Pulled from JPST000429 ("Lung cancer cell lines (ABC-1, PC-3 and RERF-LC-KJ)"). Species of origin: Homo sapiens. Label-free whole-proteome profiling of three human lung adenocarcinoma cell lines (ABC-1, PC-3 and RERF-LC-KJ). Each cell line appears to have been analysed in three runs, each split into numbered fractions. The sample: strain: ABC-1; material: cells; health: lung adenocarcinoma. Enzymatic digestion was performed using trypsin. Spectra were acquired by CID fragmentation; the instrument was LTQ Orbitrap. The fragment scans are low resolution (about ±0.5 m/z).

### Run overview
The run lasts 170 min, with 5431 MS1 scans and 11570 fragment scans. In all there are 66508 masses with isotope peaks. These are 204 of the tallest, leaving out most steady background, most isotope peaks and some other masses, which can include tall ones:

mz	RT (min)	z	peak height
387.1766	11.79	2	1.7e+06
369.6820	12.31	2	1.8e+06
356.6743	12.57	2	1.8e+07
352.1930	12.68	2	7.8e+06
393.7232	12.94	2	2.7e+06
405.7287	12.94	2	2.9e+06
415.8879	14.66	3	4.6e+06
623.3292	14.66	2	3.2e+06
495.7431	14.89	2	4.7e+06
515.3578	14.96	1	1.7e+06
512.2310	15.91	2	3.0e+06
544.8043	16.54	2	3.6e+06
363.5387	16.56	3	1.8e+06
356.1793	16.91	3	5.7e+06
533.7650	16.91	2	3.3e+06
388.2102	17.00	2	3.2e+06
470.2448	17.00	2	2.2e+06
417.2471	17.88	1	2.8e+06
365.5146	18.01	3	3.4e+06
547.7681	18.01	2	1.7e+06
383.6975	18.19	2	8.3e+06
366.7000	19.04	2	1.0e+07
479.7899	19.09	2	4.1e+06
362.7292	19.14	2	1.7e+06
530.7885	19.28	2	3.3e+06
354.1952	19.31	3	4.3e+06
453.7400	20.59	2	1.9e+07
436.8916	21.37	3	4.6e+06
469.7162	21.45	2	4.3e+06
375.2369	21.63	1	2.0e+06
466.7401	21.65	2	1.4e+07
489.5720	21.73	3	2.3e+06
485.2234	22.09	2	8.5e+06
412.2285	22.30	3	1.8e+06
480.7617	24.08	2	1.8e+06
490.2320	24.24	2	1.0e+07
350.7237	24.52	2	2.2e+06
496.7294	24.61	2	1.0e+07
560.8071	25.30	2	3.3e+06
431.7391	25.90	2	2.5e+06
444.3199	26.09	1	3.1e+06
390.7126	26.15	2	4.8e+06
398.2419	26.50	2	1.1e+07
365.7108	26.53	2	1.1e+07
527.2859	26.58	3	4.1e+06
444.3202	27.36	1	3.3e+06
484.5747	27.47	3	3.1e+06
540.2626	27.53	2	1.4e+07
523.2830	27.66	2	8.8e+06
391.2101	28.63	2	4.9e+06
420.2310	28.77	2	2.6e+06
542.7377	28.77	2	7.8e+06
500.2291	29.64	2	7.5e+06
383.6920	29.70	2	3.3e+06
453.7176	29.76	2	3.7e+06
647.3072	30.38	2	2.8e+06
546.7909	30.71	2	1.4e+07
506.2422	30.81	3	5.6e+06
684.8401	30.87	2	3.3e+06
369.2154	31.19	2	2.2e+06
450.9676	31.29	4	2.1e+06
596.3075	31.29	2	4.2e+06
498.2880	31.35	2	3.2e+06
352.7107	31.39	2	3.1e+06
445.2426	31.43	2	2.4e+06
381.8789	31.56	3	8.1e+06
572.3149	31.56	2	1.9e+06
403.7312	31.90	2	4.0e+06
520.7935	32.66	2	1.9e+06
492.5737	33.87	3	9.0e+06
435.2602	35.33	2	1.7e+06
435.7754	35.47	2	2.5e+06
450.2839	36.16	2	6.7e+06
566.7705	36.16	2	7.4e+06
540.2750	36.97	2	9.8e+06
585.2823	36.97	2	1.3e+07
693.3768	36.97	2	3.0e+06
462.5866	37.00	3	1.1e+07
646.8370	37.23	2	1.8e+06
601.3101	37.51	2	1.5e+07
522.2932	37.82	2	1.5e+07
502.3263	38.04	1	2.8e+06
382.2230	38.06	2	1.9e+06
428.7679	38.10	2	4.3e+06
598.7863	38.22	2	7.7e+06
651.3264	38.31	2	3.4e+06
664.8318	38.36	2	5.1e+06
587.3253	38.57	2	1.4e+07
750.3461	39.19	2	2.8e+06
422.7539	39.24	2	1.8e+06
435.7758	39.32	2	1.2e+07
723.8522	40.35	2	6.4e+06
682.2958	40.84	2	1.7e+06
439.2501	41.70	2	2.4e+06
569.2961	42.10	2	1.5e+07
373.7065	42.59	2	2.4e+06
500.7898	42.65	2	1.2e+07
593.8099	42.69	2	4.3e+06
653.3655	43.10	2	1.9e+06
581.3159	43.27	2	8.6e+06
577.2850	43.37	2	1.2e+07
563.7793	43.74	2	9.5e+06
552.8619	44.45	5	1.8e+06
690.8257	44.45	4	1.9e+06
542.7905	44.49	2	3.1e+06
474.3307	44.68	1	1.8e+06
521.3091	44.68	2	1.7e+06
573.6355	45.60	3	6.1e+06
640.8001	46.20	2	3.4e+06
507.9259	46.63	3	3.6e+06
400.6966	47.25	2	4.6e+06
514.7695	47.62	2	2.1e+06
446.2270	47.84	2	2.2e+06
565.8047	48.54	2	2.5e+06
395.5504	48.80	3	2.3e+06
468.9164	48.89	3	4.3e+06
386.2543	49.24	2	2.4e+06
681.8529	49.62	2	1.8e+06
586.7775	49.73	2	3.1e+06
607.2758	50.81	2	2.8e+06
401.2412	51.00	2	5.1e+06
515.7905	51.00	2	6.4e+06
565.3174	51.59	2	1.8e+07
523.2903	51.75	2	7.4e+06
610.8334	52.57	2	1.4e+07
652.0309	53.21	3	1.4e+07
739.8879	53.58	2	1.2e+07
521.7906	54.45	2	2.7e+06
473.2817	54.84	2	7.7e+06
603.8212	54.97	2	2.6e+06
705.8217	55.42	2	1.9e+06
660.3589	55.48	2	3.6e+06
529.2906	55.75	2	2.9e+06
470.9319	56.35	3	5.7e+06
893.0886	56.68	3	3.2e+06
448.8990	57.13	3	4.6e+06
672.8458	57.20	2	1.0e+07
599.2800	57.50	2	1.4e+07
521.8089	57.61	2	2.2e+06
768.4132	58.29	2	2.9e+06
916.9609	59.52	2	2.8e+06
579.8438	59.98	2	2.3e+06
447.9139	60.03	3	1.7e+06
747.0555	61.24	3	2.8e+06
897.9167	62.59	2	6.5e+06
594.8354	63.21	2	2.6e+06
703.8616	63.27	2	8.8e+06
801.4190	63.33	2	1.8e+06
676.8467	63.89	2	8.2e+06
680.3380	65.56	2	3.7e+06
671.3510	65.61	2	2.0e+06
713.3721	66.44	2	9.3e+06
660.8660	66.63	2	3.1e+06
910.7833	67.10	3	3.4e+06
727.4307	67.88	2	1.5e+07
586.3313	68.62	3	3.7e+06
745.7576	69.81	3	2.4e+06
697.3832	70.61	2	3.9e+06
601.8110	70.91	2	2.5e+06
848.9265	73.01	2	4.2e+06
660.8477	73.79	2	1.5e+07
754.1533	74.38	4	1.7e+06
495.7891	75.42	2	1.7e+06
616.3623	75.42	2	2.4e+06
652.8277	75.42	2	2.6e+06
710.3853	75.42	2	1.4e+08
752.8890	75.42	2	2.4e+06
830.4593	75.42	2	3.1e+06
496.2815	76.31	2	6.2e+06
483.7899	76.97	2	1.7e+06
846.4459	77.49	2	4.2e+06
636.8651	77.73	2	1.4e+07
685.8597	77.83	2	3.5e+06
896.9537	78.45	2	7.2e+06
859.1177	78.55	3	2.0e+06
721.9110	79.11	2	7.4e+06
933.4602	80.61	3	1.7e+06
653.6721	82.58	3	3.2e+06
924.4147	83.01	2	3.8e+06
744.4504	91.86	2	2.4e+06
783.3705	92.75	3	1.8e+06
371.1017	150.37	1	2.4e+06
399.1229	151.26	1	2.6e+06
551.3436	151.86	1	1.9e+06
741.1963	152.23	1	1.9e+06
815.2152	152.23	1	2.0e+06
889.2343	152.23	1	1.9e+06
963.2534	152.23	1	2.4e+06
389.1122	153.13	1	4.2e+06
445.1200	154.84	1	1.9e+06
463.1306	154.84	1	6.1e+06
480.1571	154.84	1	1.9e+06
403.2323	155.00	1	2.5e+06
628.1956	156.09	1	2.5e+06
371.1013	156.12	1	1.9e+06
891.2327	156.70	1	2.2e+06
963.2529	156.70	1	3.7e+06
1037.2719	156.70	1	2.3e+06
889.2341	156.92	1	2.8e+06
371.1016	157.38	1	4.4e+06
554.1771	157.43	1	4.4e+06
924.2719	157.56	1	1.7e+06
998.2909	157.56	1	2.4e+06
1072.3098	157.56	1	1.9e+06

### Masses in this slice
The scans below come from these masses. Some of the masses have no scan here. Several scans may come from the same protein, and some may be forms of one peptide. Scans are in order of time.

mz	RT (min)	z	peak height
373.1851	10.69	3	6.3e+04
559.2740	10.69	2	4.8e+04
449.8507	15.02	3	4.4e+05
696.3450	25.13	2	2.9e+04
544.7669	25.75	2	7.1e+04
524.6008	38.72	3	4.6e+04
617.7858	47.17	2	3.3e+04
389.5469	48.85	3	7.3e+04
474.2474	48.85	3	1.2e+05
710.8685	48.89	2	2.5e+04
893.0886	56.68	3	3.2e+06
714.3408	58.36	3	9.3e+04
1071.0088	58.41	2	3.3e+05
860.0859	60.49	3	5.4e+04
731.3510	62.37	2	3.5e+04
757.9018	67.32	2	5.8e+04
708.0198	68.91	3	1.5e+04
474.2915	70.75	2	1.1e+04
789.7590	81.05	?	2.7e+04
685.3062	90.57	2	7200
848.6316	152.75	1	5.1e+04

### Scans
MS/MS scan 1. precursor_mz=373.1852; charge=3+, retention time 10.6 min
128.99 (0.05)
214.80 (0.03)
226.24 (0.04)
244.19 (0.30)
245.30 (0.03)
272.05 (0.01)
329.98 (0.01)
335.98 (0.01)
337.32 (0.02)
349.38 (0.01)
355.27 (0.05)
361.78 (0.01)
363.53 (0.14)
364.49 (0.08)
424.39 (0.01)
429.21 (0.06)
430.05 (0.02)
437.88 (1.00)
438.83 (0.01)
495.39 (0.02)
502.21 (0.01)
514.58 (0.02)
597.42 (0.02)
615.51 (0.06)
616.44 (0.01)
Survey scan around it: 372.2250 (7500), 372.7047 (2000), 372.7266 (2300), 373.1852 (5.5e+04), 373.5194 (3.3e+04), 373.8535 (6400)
Plausible peptides: {"KDEEKEDPK": 0.98}
Protein: Nucleosome assembly protein 1-like 1 (NAP1L1, P55209)
What each peak is: 128.99 is y1-H2O, 355.27 is b3-H2O, 244.19 is y2 or b2, 437.88 is y7²⁺ or b7²⁺

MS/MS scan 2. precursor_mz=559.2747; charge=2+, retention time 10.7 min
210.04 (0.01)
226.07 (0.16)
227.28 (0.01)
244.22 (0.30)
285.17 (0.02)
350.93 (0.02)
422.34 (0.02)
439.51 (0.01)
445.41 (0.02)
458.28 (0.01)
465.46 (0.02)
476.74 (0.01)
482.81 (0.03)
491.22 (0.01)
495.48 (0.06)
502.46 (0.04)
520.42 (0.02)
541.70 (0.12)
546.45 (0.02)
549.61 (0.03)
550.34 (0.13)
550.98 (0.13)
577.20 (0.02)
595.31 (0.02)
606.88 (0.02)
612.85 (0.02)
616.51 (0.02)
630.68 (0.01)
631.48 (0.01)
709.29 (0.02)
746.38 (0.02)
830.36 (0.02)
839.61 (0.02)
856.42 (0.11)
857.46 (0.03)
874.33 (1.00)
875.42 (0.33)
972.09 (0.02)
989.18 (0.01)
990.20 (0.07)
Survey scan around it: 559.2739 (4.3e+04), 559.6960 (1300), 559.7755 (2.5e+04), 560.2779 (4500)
Plausible peptides: {"KDEEKEDPK": 0.90}
Protein: Nucleosome assembly protein 1-like 1 (NAP1L1, P55209)
What each peak is: 495.48 is y8²⁺, 502.46 is b4, 226.07 is b2-H2O or y2-H2O, 244.22 is y2 or b2, 856.42 is b7-H2O or y7-H2O, 874.33 is y7 or b7, 550.34 is precursor-H2O²⁺

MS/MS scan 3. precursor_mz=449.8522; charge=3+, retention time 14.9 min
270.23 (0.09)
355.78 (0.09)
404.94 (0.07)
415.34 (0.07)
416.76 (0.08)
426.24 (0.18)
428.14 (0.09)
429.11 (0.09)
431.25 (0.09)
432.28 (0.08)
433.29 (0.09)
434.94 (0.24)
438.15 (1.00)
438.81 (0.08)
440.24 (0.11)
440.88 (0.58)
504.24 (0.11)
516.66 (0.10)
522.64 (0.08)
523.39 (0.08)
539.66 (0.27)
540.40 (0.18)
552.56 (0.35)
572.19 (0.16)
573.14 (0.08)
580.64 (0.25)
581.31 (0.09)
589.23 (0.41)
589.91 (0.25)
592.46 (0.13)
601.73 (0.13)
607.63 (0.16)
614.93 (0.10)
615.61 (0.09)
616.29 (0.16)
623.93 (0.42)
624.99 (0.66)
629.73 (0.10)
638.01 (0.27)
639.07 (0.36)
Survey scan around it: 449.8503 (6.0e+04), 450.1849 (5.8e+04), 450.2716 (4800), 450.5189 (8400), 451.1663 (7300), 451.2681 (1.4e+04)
Plausible peptides: unassigned

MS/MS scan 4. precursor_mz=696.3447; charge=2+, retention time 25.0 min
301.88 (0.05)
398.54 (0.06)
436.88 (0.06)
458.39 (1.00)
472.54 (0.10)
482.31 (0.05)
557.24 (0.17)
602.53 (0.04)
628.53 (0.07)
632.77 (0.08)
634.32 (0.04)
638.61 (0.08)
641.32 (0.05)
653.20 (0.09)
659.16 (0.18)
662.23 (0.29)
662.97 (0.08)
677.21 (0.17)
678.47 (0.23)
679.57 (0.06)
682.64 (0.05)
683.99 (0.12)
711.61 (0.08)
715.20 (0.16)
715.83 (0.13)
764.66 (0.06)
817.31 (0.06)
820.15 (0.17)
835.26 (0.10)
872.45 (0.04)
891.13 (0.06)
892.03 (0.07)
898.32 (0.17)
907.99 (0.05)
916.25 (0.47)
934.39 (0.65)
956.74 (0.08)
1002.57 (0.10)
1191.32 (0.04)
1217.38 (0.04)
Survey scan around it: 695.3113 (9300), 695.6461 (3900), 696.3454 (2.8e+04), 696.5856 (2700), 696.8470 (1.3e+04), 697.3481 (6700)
Plausible peptides: {"GSSSATSVSAVPADR": 0.90}
Protein: Zinc finger protein 185 (ZNF185, O15231)
What each peak is: 458.39 is y4, 557.24 is y5, 628.53 is y6, 715.20 is y7, 1002.57 is y10, 677.21 is b8, 835.26 is b10, 934.39 is b11, 1217.38 is b14, 659.16 is b8-H2O, 817.31 is b10-H2O, 916.25 is b11-H2O

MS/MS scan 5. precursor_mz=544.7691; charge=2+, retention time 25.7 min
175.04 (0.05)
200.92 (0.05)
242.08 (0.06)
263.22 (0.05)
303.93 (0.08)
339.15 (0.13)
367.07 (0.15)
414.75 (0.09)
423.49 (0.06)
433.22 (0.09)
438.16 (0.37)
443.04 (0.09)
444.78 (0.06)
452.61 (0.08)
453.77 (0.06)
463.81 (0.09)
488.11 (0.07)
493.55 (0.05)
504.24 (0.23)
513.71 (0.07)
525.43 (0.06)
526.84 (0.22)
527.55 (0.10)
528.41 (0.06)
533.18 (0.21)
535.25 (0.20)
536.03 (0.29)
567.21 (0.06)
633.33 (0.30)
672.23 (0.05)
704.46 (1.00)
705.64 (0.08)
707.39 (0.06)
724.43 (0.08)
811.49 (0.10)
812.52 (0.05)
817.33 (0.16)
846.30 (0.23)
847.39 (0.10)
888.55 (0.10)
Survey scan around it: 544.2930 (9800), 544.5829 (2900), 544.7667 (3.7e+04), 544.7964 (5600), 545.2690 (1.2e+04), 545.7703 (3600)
Plausible peptides: {"EAAIAEAEER": 0.99}
Protein: Keratin, type II cytoskeletal 7 (KRT7, P08729) (or a close relative)
What each peak is: 175.04 is y1, 433.22 is y3, 504.24 is y4, 633.33 is y5, 704.46 is y6, 817.33 is y7, 888.55 is y8, 444.78 is y8²⁺, 200.92 is b2, 367.07 is b4-H2O, 438.16 is b5-H2O, 567.21 is b6-H2O, 536.03 is precursor-H2O²⁺, 705.64 is y6+i

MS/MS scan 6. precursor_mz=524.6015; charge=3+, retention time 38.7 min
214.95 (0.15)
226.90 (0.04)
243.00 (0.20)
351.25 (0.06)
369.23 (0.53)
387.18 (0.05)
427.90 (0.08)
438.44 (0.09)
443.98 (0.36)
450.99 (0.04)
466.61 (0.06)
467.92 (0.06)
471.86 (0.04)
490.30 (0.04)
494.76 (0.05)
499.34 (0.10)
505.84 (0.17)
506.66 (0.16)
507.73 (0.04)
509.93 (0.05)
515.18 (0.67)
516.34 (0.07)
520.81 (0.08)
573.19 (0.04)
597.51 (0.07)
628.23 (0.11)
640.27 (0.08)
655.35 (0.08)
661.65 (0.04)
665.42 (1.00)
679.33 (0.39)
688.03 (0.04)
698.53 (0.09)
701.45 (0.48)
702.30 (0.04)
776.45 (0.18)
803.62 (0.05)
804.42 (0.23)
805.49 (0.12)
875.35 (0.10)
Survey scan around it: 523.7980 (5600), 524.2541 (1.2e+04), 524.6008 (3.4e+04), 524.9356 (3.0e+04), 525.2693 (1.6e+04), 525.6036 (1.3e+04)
Plausible peptides: {"DVATKVGEAWQDRP": 0.60}
Protein: Zinc finger protein 185 (ZNF185, O15231), if the peptide is right
What each peak is: 701.45 is y5, 351.25 is y5²⁺, 679.33 is y12²⁺, 214.95 is b2, 369.23 is b4-H2O or y3-H2O, 515.18 is y4 or b5, 702.30 is y5+i

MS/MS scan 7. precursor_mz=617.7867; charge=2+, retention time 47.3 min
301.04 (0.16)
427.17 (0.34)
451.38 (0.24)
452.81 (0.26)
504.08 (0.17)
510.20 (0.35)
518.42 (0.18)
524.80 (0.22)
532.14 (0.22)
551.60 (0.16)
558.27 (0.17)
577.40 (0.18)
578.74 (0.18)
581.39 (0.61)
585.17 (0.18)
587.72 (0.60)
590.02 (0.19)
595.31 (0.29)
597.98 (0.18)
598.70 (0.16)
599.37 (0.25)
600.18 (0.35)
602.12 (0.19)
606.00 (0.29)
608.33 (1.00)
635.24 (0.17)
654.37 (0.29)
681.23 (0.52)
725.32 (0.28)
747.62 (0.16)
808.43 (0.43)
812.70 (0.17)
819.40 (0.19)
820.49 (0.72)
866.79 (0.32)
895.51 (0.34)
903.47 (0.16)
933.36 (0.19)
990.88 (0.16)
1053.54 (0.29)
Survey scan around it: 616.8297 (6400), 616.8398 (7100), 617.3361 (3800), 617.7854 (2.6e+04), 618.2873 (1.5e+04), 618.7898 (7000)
Plausible peptides: {"TTSGYAGGLSSAY": 0.80}
Protein: Keratin, type II cytoskeletal 8 (KRT8, P05787) (or a close relative), if the peptide is right
What each peak is: 427.17 is y4, 654.37 is y7, 725.32 is y8, 510.20 is b5, 581.39 is b6, 808.43 is b9, 895.51 is b10, 1053.54 is b12, 608.33 is precursor-H2O²⁺

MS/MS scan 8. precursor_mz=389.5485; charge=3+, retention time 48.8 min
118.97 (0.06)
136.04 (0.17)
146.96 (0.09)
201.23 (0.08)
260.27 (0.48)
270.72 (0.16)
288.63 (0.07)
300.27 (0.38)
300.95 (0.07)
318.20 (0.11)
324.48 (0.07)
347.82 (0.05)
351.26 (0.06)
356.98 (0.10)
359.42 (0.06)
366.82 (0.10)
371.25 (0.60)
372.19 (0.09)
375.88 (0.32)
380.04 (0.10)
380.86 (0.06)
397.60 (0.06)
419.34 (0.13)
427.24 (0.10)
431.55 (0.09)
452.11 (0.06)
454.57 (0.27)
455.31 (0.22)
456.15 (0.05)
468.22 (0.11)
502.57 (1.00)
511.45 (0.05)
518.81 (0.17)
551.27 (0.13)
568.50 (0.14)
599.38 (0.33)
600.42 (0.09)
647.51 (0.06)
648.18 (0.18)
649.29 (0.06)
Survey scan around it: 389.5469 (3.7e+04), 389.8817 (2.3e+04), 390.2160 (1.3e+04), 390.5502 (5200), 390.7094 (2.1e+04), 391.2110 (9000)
Plausible peptides: {"EKVYQMLQK": 0.40}
Protein: Receptor-interacting serine/threonine-protein kinase 1 (RIPK1, Q13546), if the peptide is right
What each peak is: 146.96 is y1, 260.27 is y4²⁺, 455.31 is y7²⁺, 356.98 is b3, 648.18 is b5, 136.04 is imm Y, 649.29 is b5+i

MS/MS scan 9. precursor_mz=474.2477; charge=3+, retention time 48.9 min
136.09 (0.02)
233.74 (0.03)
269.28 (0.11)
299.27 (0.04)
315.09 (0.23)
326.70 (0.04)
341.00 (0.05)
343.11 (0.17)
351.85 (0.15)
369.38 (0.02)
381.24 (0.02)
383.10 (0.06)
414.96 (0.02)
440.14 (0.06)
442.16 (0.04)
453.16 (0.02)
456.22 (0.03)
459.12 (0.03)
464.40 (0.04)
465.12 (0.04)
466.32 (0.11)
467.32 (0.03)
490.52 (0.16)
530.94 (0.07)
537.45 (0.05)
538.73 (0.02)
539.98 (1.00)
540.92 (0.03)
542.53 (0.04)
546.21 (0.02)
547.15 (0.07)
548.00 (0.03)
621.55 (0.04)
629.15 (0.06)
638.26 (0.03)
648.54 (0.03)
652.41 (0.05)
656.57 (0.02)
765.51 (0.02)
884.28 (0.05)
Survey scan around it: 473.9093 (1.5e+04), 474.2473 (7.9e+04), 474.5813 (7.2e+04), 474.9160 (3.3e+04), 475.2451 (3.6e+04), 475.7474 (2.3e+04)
Plausible peptides: {"(ac)-TKTDPAPMAPPPR": 0.98}
Protein: CAP-Gly domain-containing linker protein 3 (CLIP3, Q96DZ5)
What each peak is: 466.32 is y4, 233.74 is y4²⁺, 537.45 is y5, 269.28 is y5²⁺, 765.51 is y7, 884.28 is b8

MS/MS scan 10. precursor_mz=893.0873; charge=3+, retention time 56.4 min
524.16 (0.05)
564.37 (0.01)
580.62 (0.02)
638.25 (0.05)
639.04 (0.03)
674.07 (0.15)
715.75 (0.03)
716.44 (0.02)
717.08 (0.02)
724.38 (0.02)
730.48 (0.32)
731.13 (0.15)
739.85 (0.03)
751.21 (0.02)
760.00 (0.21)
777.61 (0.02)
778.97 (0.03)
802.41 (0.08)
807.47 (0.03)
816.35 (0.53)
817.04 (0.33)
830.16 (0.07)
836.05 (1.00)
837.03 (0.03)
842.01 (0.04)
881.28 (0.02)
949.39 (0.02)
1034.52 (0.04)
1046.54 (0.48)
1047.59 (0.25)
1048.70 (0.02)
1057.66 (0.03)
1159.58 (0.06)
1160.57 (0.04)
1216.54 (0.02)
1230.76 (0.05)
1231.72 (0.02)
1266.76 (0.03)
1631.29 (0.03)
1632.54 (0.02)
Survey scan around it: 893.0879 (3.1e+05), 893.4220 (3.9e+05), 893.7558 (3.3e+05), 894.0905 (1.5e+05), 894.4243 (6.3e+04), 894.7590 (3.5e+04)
Plausible peptides: {"MNGPFGHGYGEGAGEGIDDVEWVVGK": 0.75}
Protein: EH domain-containing protein 1 (EHD1, Q9H4M9), if the peptide is right
What each peak is: 1046.54 is y9, 1159.58 is y10, 1216.54 is y11, 830.16 is y16²⁺, 638.25 is b13²⁺, 731.13 is b15²⁺, 760.00 is b16²⁺, 807.47 is b17-H2O²⁺, 816.35 is y7 or b17²⁺, 1047.59 is y9+i, 1160.57 is y10+i

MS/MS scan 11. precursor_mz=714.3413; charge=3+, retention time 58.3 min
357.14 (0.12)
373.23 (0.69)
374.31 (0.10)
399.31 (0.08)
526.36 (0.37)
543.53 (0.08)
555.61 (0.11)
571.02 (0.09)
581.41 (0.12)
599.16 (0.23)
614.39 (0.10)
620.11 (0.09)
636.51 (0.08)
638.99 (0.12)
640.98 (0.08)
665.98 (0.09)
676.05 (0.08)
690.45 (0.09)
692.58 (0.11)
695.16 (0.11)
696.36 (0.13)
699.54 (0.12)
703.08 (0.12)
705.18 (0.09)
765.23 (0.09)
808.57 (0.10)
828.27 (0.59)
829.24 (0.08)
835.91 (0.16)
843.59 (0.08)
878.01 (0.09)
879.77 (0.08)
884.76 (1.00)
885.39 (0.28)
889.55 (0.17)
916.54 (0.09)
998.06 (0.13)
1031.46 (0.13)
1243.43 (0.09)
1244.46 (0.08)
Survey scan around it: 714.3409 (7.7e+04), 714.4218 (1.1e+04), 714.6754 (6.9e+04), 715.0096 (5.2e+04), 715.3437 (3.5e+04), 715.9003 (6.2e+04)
Plausible peptides: {"PVTVEPMDQLDDEEGLPEK": 0.90}
Protein: Non-POU domain-containing octamer-binding protein (NONO, Q15233)
What each peak is: 373.23 is y3, 543.53 is y5, 916.54 is y8, 1031.46 is y9, 808.57 is y14²⁺, 526.36 is b5, 555.61 is b10²⁺, 828.27 is b15²⁺, 884.76 is b16²⁺, 998.06 is b18²⁺, 374.31 is y3+i

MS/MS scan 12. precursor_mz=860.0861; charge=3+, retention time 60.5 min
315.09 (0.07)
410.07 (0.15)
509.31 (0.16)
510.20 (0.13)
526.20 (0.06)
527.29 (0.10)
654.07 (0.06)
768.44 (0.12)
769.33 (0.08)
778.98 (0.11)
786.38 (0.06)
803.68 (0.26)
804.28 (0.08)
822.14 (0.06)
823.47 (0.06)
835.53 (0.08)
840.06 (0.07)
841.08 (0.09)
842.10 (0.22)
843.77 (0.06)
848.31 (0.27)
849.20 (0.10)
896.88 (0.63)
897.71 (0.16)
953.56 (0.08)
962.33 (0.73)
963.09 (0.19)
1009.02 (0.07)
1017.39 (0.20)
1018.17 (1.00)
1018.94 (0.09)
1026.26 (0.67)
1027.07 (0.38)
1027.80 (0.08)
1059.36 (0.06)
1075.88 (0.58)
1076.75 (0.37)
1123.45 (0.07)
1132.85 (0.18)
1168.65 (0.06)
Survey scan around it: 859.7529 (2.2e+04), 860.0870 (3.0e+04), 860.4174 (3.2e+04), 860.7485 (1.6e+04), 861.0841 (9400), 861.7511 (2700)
Plausible peptides: {"ENALVQMADGNQAQLAMSHLN(deam)GHK": 0.65, "ENALVQMADGN(deam)QAQLAMSHLNGHK": 0.15}
Protein: Polypyrimidine tract-binding protein 1 (PTBP1, P26599), if the peptide is right
What each peak is (best match): 803.68 is y15²⁺, 896.88 is y17²⁺, 962.33 is y18²⁺, 1026.26 is y19²⁺, 1075.88 is y20²⁺, 1132.85 is y21²⁺, 315.09 is b3, 527.29 is b5, 786.38 is b7, 953.56 is y18-H2O²⁺, 1017.39 is y19-H2O²⁺, 1123.45 is y21-H2O²⁺, 410.07 is b4-H2O, 509.31 is b5-H2O, 768.44 is b7-H2O

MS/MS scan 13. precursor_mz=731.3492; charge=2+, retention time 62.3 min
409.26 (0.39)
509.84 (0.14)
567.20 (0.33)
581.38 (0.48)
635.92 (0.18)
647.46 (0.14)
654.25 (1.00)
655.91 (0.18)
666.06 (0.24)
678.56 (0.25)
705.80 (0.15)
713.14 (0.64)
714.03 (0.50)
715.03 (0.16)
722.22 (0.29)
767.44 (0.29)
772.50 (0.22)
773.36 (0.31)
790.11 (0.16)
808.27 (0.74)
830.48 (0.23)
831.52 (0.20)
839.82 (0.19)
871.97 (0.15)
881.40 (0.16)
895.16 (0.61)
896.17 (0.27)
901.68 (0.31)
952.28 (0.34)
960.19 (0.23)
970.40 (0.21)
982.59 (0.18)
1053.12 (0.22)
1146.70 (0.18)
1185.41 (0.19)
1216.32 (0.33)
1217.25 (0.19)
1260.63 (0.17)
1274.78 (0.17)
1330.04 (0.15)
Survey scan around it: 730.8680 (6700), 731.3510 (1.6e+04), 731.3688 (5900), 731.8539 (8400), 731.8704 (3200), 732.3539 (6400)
Plausible peptides: {"TTSGYAGGLSSAYGGL": 0.99}
Protein: Keratin, type II cytoskeletal 8 (KRT8, P05787) (or a close relative)
What each peak is: 409.26 is y4, 567.20 is y6, 654.25 is y7, 767.44 is y8, 881.40 is y10, 952.28 is y11, 581.38 is b6, 808.27 is b9, 895.16 is b10, 982.59 is b11, 1216.32 is b13, 722.22 is precursor-H2O²⁺, 896.17 is b10+i, 1217.25 is b13+i

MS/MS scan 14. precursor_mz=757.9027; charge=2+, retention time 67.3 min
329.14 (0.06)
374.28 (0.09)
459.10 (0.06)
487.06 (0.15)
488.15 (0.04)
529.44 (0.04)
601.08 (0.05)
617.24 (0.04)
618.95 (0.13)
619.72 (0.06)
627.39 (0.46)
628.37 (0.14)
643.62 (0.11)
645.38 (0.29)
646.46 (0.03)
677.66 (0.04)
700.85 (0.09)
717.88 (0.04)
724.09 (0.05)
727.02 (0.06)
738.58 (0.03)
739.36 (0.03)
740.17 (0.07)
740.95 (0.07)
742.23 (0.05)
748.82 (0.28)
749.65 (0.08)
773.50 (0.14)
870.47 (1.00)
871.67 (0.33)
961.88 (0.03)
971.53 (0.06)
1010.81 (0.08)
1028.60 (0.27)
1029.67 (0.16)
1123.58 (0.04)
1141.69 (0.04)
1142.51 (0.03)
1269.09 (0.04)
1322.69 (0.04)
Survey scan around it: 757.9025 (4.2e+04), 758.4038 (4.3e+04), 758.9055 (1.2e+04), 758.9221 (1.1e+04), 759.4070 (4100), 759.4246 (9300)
Plausible peptides: {"LFLLGTPGPEDEAR": 0.99}
Protein: Acetylgalactosaminyl-O-glycosyl-glycoprotein beta-1,3-N-acetylglucosaminyltransferase (B3GNT6, Q6ZMB0)
What each peak is: 773.50 is y7, 870.47 is y8, 971.53 is y9, 1028.60 is y10, 1141.69 is y11, 374.28 is b3, 645.38 is b6, 627.39 is b6-H2O, 1322.69 is b13-H2O, 748.82 is precursor-H2O²⁺, 628.37 is b6-H2O+i, 646.46 is b6+i, 1029.67 is y10+i, 1142.51 is y11+i

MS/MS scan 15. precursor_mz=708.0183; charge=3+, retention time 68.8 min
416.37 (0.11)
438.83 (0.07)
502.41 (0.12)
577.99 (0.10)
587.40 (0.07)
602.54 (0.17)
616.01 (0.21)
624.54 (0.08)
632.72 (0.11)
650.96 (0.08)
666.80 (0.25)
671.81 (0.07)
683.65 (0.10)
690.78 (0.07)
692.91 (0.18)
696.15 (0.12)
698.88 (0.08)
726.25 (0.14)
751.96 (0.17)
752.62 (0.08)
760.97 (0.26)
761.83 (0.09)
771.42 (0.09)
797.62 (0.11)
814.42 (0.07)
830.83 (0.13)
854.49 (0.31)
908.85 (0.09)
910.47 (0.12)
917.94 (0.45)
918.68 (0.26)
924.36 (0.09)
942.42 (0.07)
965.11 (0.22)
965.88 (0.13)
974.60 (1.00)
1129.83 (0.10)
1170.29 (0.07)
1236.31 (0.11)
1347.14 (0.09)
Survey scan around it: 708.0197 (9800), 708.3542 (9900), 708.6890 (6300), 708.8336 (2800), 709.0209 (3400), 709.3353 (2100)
Plausible peptides: {"DTANSSNQDALSSNTSLKLR": 0.55}
Protein: ER membrane protein complex subunit 5 (MMGT1, Q8N4V1), if the peptide is right
What each peak is: 416.37 is y3, 918.68 is y8, 797.62 is b16²⁺, 974.60 is b19²⁺, 814.42 is y7-NH3, 917.94 is b18²⁺ or y17²⁺

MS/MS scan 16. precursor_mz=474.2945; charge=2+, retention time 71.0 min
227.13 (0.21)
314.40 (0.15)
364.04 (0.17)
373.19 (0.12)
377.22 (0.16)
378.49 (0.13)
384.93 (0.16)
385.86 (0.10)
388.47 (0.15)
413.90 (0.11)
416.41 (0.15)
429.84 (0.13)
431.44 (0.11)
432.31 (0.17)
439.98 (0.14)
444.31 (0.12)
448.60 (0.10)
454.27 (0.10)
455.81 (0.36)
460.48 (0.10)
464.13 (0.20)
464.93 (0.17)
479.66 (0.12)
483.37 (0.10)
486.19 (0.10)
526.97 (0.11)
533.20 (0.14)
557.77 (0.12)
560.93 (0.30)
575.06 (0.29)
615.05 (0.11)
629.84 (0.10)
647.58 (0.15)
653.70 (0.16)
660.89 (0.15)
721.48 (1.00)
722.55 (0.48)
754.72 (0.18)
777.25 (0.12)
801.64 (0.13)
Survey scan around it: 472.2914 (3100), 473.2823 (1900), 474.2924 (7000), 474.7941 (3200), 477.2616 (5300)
Plausible peptides: {"MKIAMLLK": 0.65}
Protein: Outer dynein arm-docking complex subunit 2 (ODAD2, Q5T2S8), if the peptide is right
What each peak is: 373.19 is y3 or b3, 575.06 is b5 or y5

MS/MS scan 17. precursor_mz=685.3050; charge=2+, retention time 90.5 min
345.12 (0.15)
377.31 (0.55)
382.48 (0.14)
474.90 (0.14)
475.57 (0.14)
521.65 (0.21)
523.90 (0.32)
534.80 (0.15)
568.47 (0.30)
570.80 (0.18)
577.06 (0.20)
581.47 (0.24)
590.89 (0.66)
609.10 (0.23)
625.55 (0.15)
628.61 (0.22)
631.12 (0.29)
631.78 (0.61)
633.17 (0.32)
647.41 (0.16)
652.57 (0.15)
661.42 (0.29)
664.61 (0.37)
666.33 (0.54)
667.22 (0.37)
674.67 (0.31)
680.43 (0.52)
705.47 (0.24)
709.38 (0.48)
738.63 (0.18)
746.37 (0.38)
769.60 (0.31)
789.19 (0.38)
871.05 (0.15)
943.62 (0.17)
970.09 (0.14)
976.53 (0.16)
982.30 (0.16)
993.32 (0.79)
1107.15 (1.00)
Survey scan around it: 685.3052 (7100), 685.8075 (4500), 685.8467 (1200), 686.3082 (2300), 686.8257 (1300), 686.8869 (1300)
Plausible peptides: {"SWNSWQGFNPF": 0.99}
Protein: DnaJ homolog subfamily C member 3 (DNAJC3, Q13217)
What each peak is: 377.31 is y3, 581.47 is y5, 709.38 is y6, 982.30 is y8, 661.42 is b5, 789.19 is b6, 993.32 is b8

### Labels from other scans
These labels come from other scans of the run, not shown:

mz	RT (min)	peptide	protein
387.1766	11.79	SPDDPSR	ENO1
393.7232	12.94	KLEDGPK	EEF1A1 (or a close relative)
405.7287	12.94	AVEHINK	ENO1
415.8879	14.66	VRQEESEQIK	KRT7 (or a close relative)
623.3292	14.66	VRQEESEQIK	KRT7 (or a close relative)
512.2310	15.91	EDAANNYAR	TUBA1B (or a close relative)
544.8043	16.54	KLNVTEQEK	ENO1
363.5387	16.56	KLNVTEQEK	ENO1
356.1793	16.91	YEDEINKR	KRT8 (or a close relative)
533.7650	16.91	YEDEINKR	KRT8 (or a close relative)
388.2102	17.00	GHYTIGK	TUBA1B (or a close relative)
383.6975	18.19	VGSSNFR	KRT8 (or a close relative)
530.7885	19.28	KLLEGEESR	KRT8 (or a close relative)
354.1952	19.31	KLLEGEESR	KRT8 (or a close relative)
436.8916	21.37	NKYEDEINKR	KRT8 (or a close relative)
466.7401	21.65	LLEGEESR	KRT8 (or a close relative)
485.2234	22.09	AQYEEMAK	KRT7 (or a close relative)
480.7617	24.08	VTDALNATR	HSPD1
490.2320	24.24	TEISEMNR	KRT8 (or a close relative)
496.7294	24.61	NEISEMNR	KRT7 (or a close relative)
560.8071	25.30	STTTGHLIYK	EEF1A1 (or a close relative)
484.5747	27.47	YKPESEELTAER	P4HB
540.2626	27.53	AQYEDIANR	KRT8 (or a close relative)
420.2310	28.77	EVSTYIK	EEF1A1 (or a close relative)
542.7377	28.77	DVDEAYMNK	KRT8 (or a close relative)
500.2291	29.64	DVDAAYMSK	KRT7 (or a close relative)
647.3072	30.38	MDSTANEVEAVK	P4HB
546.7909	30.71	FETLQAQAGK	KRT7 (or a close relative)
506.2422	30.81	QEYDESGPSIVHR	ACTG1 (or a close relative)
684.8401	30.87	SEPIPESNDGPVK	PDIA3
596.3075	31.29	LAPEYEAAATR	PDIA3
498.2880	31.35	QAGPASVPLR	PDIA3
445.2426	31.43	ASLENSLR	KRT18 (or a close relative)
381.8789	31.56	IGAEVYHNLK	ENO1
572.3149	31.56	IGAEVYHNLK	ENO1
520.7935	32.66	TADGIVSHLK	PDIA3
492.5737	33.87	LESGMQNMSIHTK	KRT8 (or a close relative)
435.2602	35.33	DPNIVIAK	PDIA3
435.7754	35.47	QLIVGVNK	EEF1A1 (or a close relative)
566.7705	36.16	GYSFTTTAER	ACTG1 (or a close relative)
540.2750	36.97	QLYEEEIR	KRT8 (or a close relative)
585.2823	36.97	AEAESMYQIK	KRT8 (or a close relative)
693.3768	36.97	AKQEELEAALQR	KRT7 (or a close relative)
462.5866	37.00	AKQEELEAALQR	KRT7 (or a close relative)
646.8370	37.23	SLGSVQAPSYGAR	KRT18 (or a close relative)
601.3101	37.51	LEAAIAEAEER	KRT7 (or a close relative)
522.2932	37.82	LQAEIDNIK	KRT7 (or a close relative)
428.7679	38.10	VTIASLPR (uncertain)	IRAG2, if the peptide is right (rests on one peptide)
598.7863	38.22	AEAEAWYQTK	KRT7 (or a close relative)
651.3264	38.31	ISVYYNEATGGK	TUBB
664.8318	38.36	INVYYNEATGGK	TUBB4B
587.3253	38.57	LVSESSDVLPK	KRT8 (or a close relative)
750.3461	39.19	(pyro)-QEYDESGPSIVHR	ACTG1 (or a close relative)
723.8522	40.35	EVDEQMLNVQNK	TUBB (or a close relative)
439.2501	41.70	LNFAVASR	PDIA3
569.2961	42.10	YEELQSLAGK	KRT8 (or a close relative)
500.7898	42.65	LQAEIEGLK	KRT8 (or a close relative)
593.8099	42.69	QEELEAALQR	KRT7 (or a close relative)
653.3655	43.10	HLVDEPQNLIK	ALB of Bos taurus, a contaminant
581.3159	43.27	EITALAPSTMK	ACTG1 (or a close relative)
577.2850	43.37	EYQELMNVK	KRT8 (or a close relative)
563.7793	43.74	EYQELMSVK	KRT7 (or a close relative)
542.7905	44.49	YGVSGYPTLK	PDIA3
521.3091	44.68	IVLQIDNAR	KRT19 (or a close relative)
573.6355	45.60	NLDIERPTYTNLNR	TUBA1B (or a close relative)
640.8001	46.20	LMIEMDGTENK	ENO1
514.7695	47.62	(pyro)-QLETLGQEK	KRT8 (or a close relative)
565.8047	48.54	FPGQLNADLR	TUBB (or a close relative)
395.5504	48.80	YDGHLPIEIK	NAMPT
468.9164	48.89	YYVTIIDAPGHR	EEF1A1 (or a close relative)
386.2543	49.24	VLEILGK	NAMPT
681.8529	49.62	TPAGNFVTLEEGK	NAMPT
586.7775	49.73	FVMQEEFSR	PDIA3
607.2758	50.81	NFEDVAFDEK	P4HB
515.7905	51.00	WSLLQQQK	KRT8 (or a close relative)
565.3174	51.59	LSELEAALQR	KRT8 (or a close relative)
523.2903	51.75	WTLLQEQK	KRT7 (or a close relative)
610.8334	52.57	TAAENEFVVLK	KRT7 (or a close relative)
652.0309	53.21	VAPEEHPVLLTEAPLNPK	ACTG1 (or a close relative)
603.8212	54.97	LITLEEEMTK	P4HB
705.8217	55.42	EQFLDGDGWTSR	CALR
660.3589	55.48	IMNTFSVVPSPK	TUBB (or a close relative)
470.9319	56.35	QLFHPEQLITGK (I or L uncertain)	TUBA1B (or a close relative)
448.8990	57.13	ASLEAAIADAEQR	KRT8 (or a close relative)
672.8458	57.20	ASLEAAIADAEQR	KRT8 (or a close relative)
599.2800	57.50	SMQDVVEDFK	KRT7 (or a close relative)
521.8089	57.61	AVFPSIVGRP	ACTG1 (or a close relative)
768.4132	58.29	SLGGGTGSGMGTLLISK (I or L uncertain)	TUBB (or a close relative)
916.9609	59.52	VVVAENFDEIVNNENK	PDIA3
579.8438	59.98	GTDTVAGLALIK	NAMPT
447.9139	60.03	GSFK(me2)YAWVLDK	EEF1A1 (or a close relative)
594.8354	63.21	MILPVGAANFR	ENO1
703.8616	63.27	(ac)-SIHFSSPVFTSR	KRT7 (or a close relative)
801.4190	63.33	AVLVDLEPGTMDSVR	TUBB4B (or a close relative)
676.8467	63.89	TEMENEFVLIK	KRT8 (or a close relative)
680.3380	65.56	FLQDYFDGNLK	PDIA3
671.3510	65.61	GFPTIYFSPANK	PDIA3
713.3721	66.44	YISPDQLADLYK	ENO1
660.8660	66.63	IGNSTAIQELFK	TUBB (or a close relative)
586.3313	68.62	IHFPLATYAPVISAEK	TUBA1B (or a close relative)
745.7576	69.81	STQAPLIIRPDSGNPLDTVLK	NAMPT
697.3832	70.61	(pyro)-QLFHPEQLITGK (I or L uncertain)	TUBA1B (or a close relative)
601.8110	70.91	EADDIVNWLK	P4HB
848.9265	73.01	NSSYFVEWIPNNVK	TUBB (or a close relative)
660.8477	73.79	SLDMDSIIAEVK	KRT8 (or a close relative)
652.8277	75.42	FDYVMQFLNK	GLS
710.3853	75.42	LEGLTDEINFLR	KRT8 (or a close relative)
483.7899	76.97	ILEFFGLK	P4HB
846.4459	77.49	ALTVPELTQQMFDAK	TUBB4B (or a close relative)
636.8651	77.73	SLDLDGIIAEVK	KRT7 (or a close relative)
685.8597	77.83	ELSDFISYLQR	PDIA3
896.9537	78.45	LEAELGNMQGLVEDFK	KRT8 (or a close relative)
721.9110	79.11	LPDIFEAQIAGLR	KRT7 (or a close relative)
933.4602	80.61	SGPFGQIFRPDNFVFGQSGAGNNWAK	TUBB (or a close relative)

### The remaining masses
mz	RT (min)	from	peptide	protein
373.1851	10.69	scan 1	KDEEKEDPK	NAP1L1
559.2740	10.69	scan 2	KDEEKEDPK	NAP1L1
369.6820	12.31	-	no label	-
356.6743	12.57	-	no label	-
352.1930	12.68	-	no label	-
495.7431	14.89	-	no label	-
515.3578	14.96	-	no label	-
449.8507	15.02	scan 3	no label	-
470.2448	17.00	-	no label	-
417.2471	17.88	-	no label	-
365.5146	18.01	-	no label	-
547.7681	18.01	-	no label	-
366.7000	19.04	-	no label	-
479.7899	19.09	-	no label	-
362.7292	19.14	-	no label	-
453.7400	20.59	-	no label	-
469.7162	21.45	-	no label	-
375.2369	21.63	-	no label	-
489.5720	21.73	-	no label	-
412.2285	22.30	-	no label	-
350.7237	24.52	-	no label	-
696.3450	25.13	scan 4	GSSSATSVSAVPADR	ZNF185
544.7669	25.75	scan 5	EAAIAEAEER	KRT7 (or a close relative)
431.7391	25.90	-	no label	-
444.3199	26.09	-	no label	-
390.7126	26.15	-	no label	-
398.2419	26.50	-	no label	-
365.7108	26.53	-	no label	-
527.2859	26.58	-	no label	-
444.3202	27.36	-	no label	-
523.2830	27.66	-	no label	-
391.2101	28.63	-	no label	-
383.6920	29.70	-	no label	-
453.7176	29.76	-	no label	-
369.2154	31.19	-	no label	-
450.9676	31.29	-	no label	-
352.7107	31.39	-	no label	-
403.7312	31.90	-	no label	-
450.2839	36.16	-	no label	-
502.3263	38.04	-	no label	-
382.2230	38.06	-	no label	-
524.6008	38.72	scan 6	DVATKVGEAWQDRP (uncertain)	ZNF185, if the peptide is right
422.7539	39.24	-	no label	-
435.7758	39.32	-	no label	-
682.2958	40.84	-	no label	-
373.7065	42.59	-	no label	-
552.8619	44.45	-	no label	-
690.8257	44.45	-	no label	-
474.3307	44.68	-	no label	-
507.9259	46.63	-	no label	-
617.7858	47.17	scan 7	TTSGYAGGLSSAY (uncertain)	KRT8 (or a close relative), if the peptide is right
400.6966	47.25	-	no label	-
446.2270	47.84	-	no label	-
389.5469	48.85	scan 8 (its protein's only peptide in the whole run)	EKVYQMLQK (only a guess)	RIPK1, if the peptide is right (rests on one peptide)
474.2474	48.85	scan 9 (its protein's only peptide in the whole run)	(ac)-TKTDPAPMAPPPR	CLIP3 (rests on one peptide)
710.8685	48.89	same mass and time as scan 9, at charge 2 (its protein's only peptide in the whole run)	(ac)-TKTDPAPMAPPPR	CLIP3 (rests on one peptide)
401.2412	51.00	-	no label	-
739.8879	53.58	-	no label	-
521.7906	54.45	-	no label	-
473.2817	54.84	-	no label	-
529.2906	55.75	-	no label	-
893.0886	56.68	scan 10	MNGPFGHGYGEGAGEGIDDVEWVVGK (uncertain)	EHD1, if the peptide is right
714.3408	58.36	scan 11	PVTVEPMDQLDDEEGLPEK	NONO
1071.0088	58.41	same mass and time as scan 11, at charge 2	PVTVEPMDQLDDEEGLPEK	NONO
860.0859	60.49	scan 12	ENALVQMADGNQAQLAMSHLN(deam)GHK (uncertain)	PTBP1, if the peptide is right
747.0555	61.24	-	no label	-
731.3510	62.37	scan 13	TTSGYAGGLSSAYGGL	KRT8 (or a close relative)
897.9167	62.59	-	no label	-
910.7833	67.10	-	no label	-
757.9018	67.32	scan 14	LFLLGTPGPEDEAR	B3GNT6
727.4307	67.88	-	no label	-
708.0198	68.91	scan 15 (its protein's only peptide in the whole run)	DTANSSNQDALSSNTSLKLR (uncertain)	MMGT1, if the peptide is right (rests on one peptide)
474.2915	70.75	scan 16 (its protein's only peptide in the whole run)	MKIAMLLK (uncertain)	ODAD2, if the peptide is right (rests on one peptide)
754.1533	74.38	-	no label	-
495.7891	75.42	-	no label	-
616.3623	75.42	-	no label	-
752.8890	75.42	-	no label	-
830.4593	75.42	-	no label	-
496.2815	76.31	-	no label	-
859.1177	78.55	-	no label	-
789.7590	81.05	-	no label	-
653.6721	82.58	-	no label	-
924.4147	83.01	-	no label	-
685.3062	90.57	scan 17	SWNSWQGFNPF	DNAJC3
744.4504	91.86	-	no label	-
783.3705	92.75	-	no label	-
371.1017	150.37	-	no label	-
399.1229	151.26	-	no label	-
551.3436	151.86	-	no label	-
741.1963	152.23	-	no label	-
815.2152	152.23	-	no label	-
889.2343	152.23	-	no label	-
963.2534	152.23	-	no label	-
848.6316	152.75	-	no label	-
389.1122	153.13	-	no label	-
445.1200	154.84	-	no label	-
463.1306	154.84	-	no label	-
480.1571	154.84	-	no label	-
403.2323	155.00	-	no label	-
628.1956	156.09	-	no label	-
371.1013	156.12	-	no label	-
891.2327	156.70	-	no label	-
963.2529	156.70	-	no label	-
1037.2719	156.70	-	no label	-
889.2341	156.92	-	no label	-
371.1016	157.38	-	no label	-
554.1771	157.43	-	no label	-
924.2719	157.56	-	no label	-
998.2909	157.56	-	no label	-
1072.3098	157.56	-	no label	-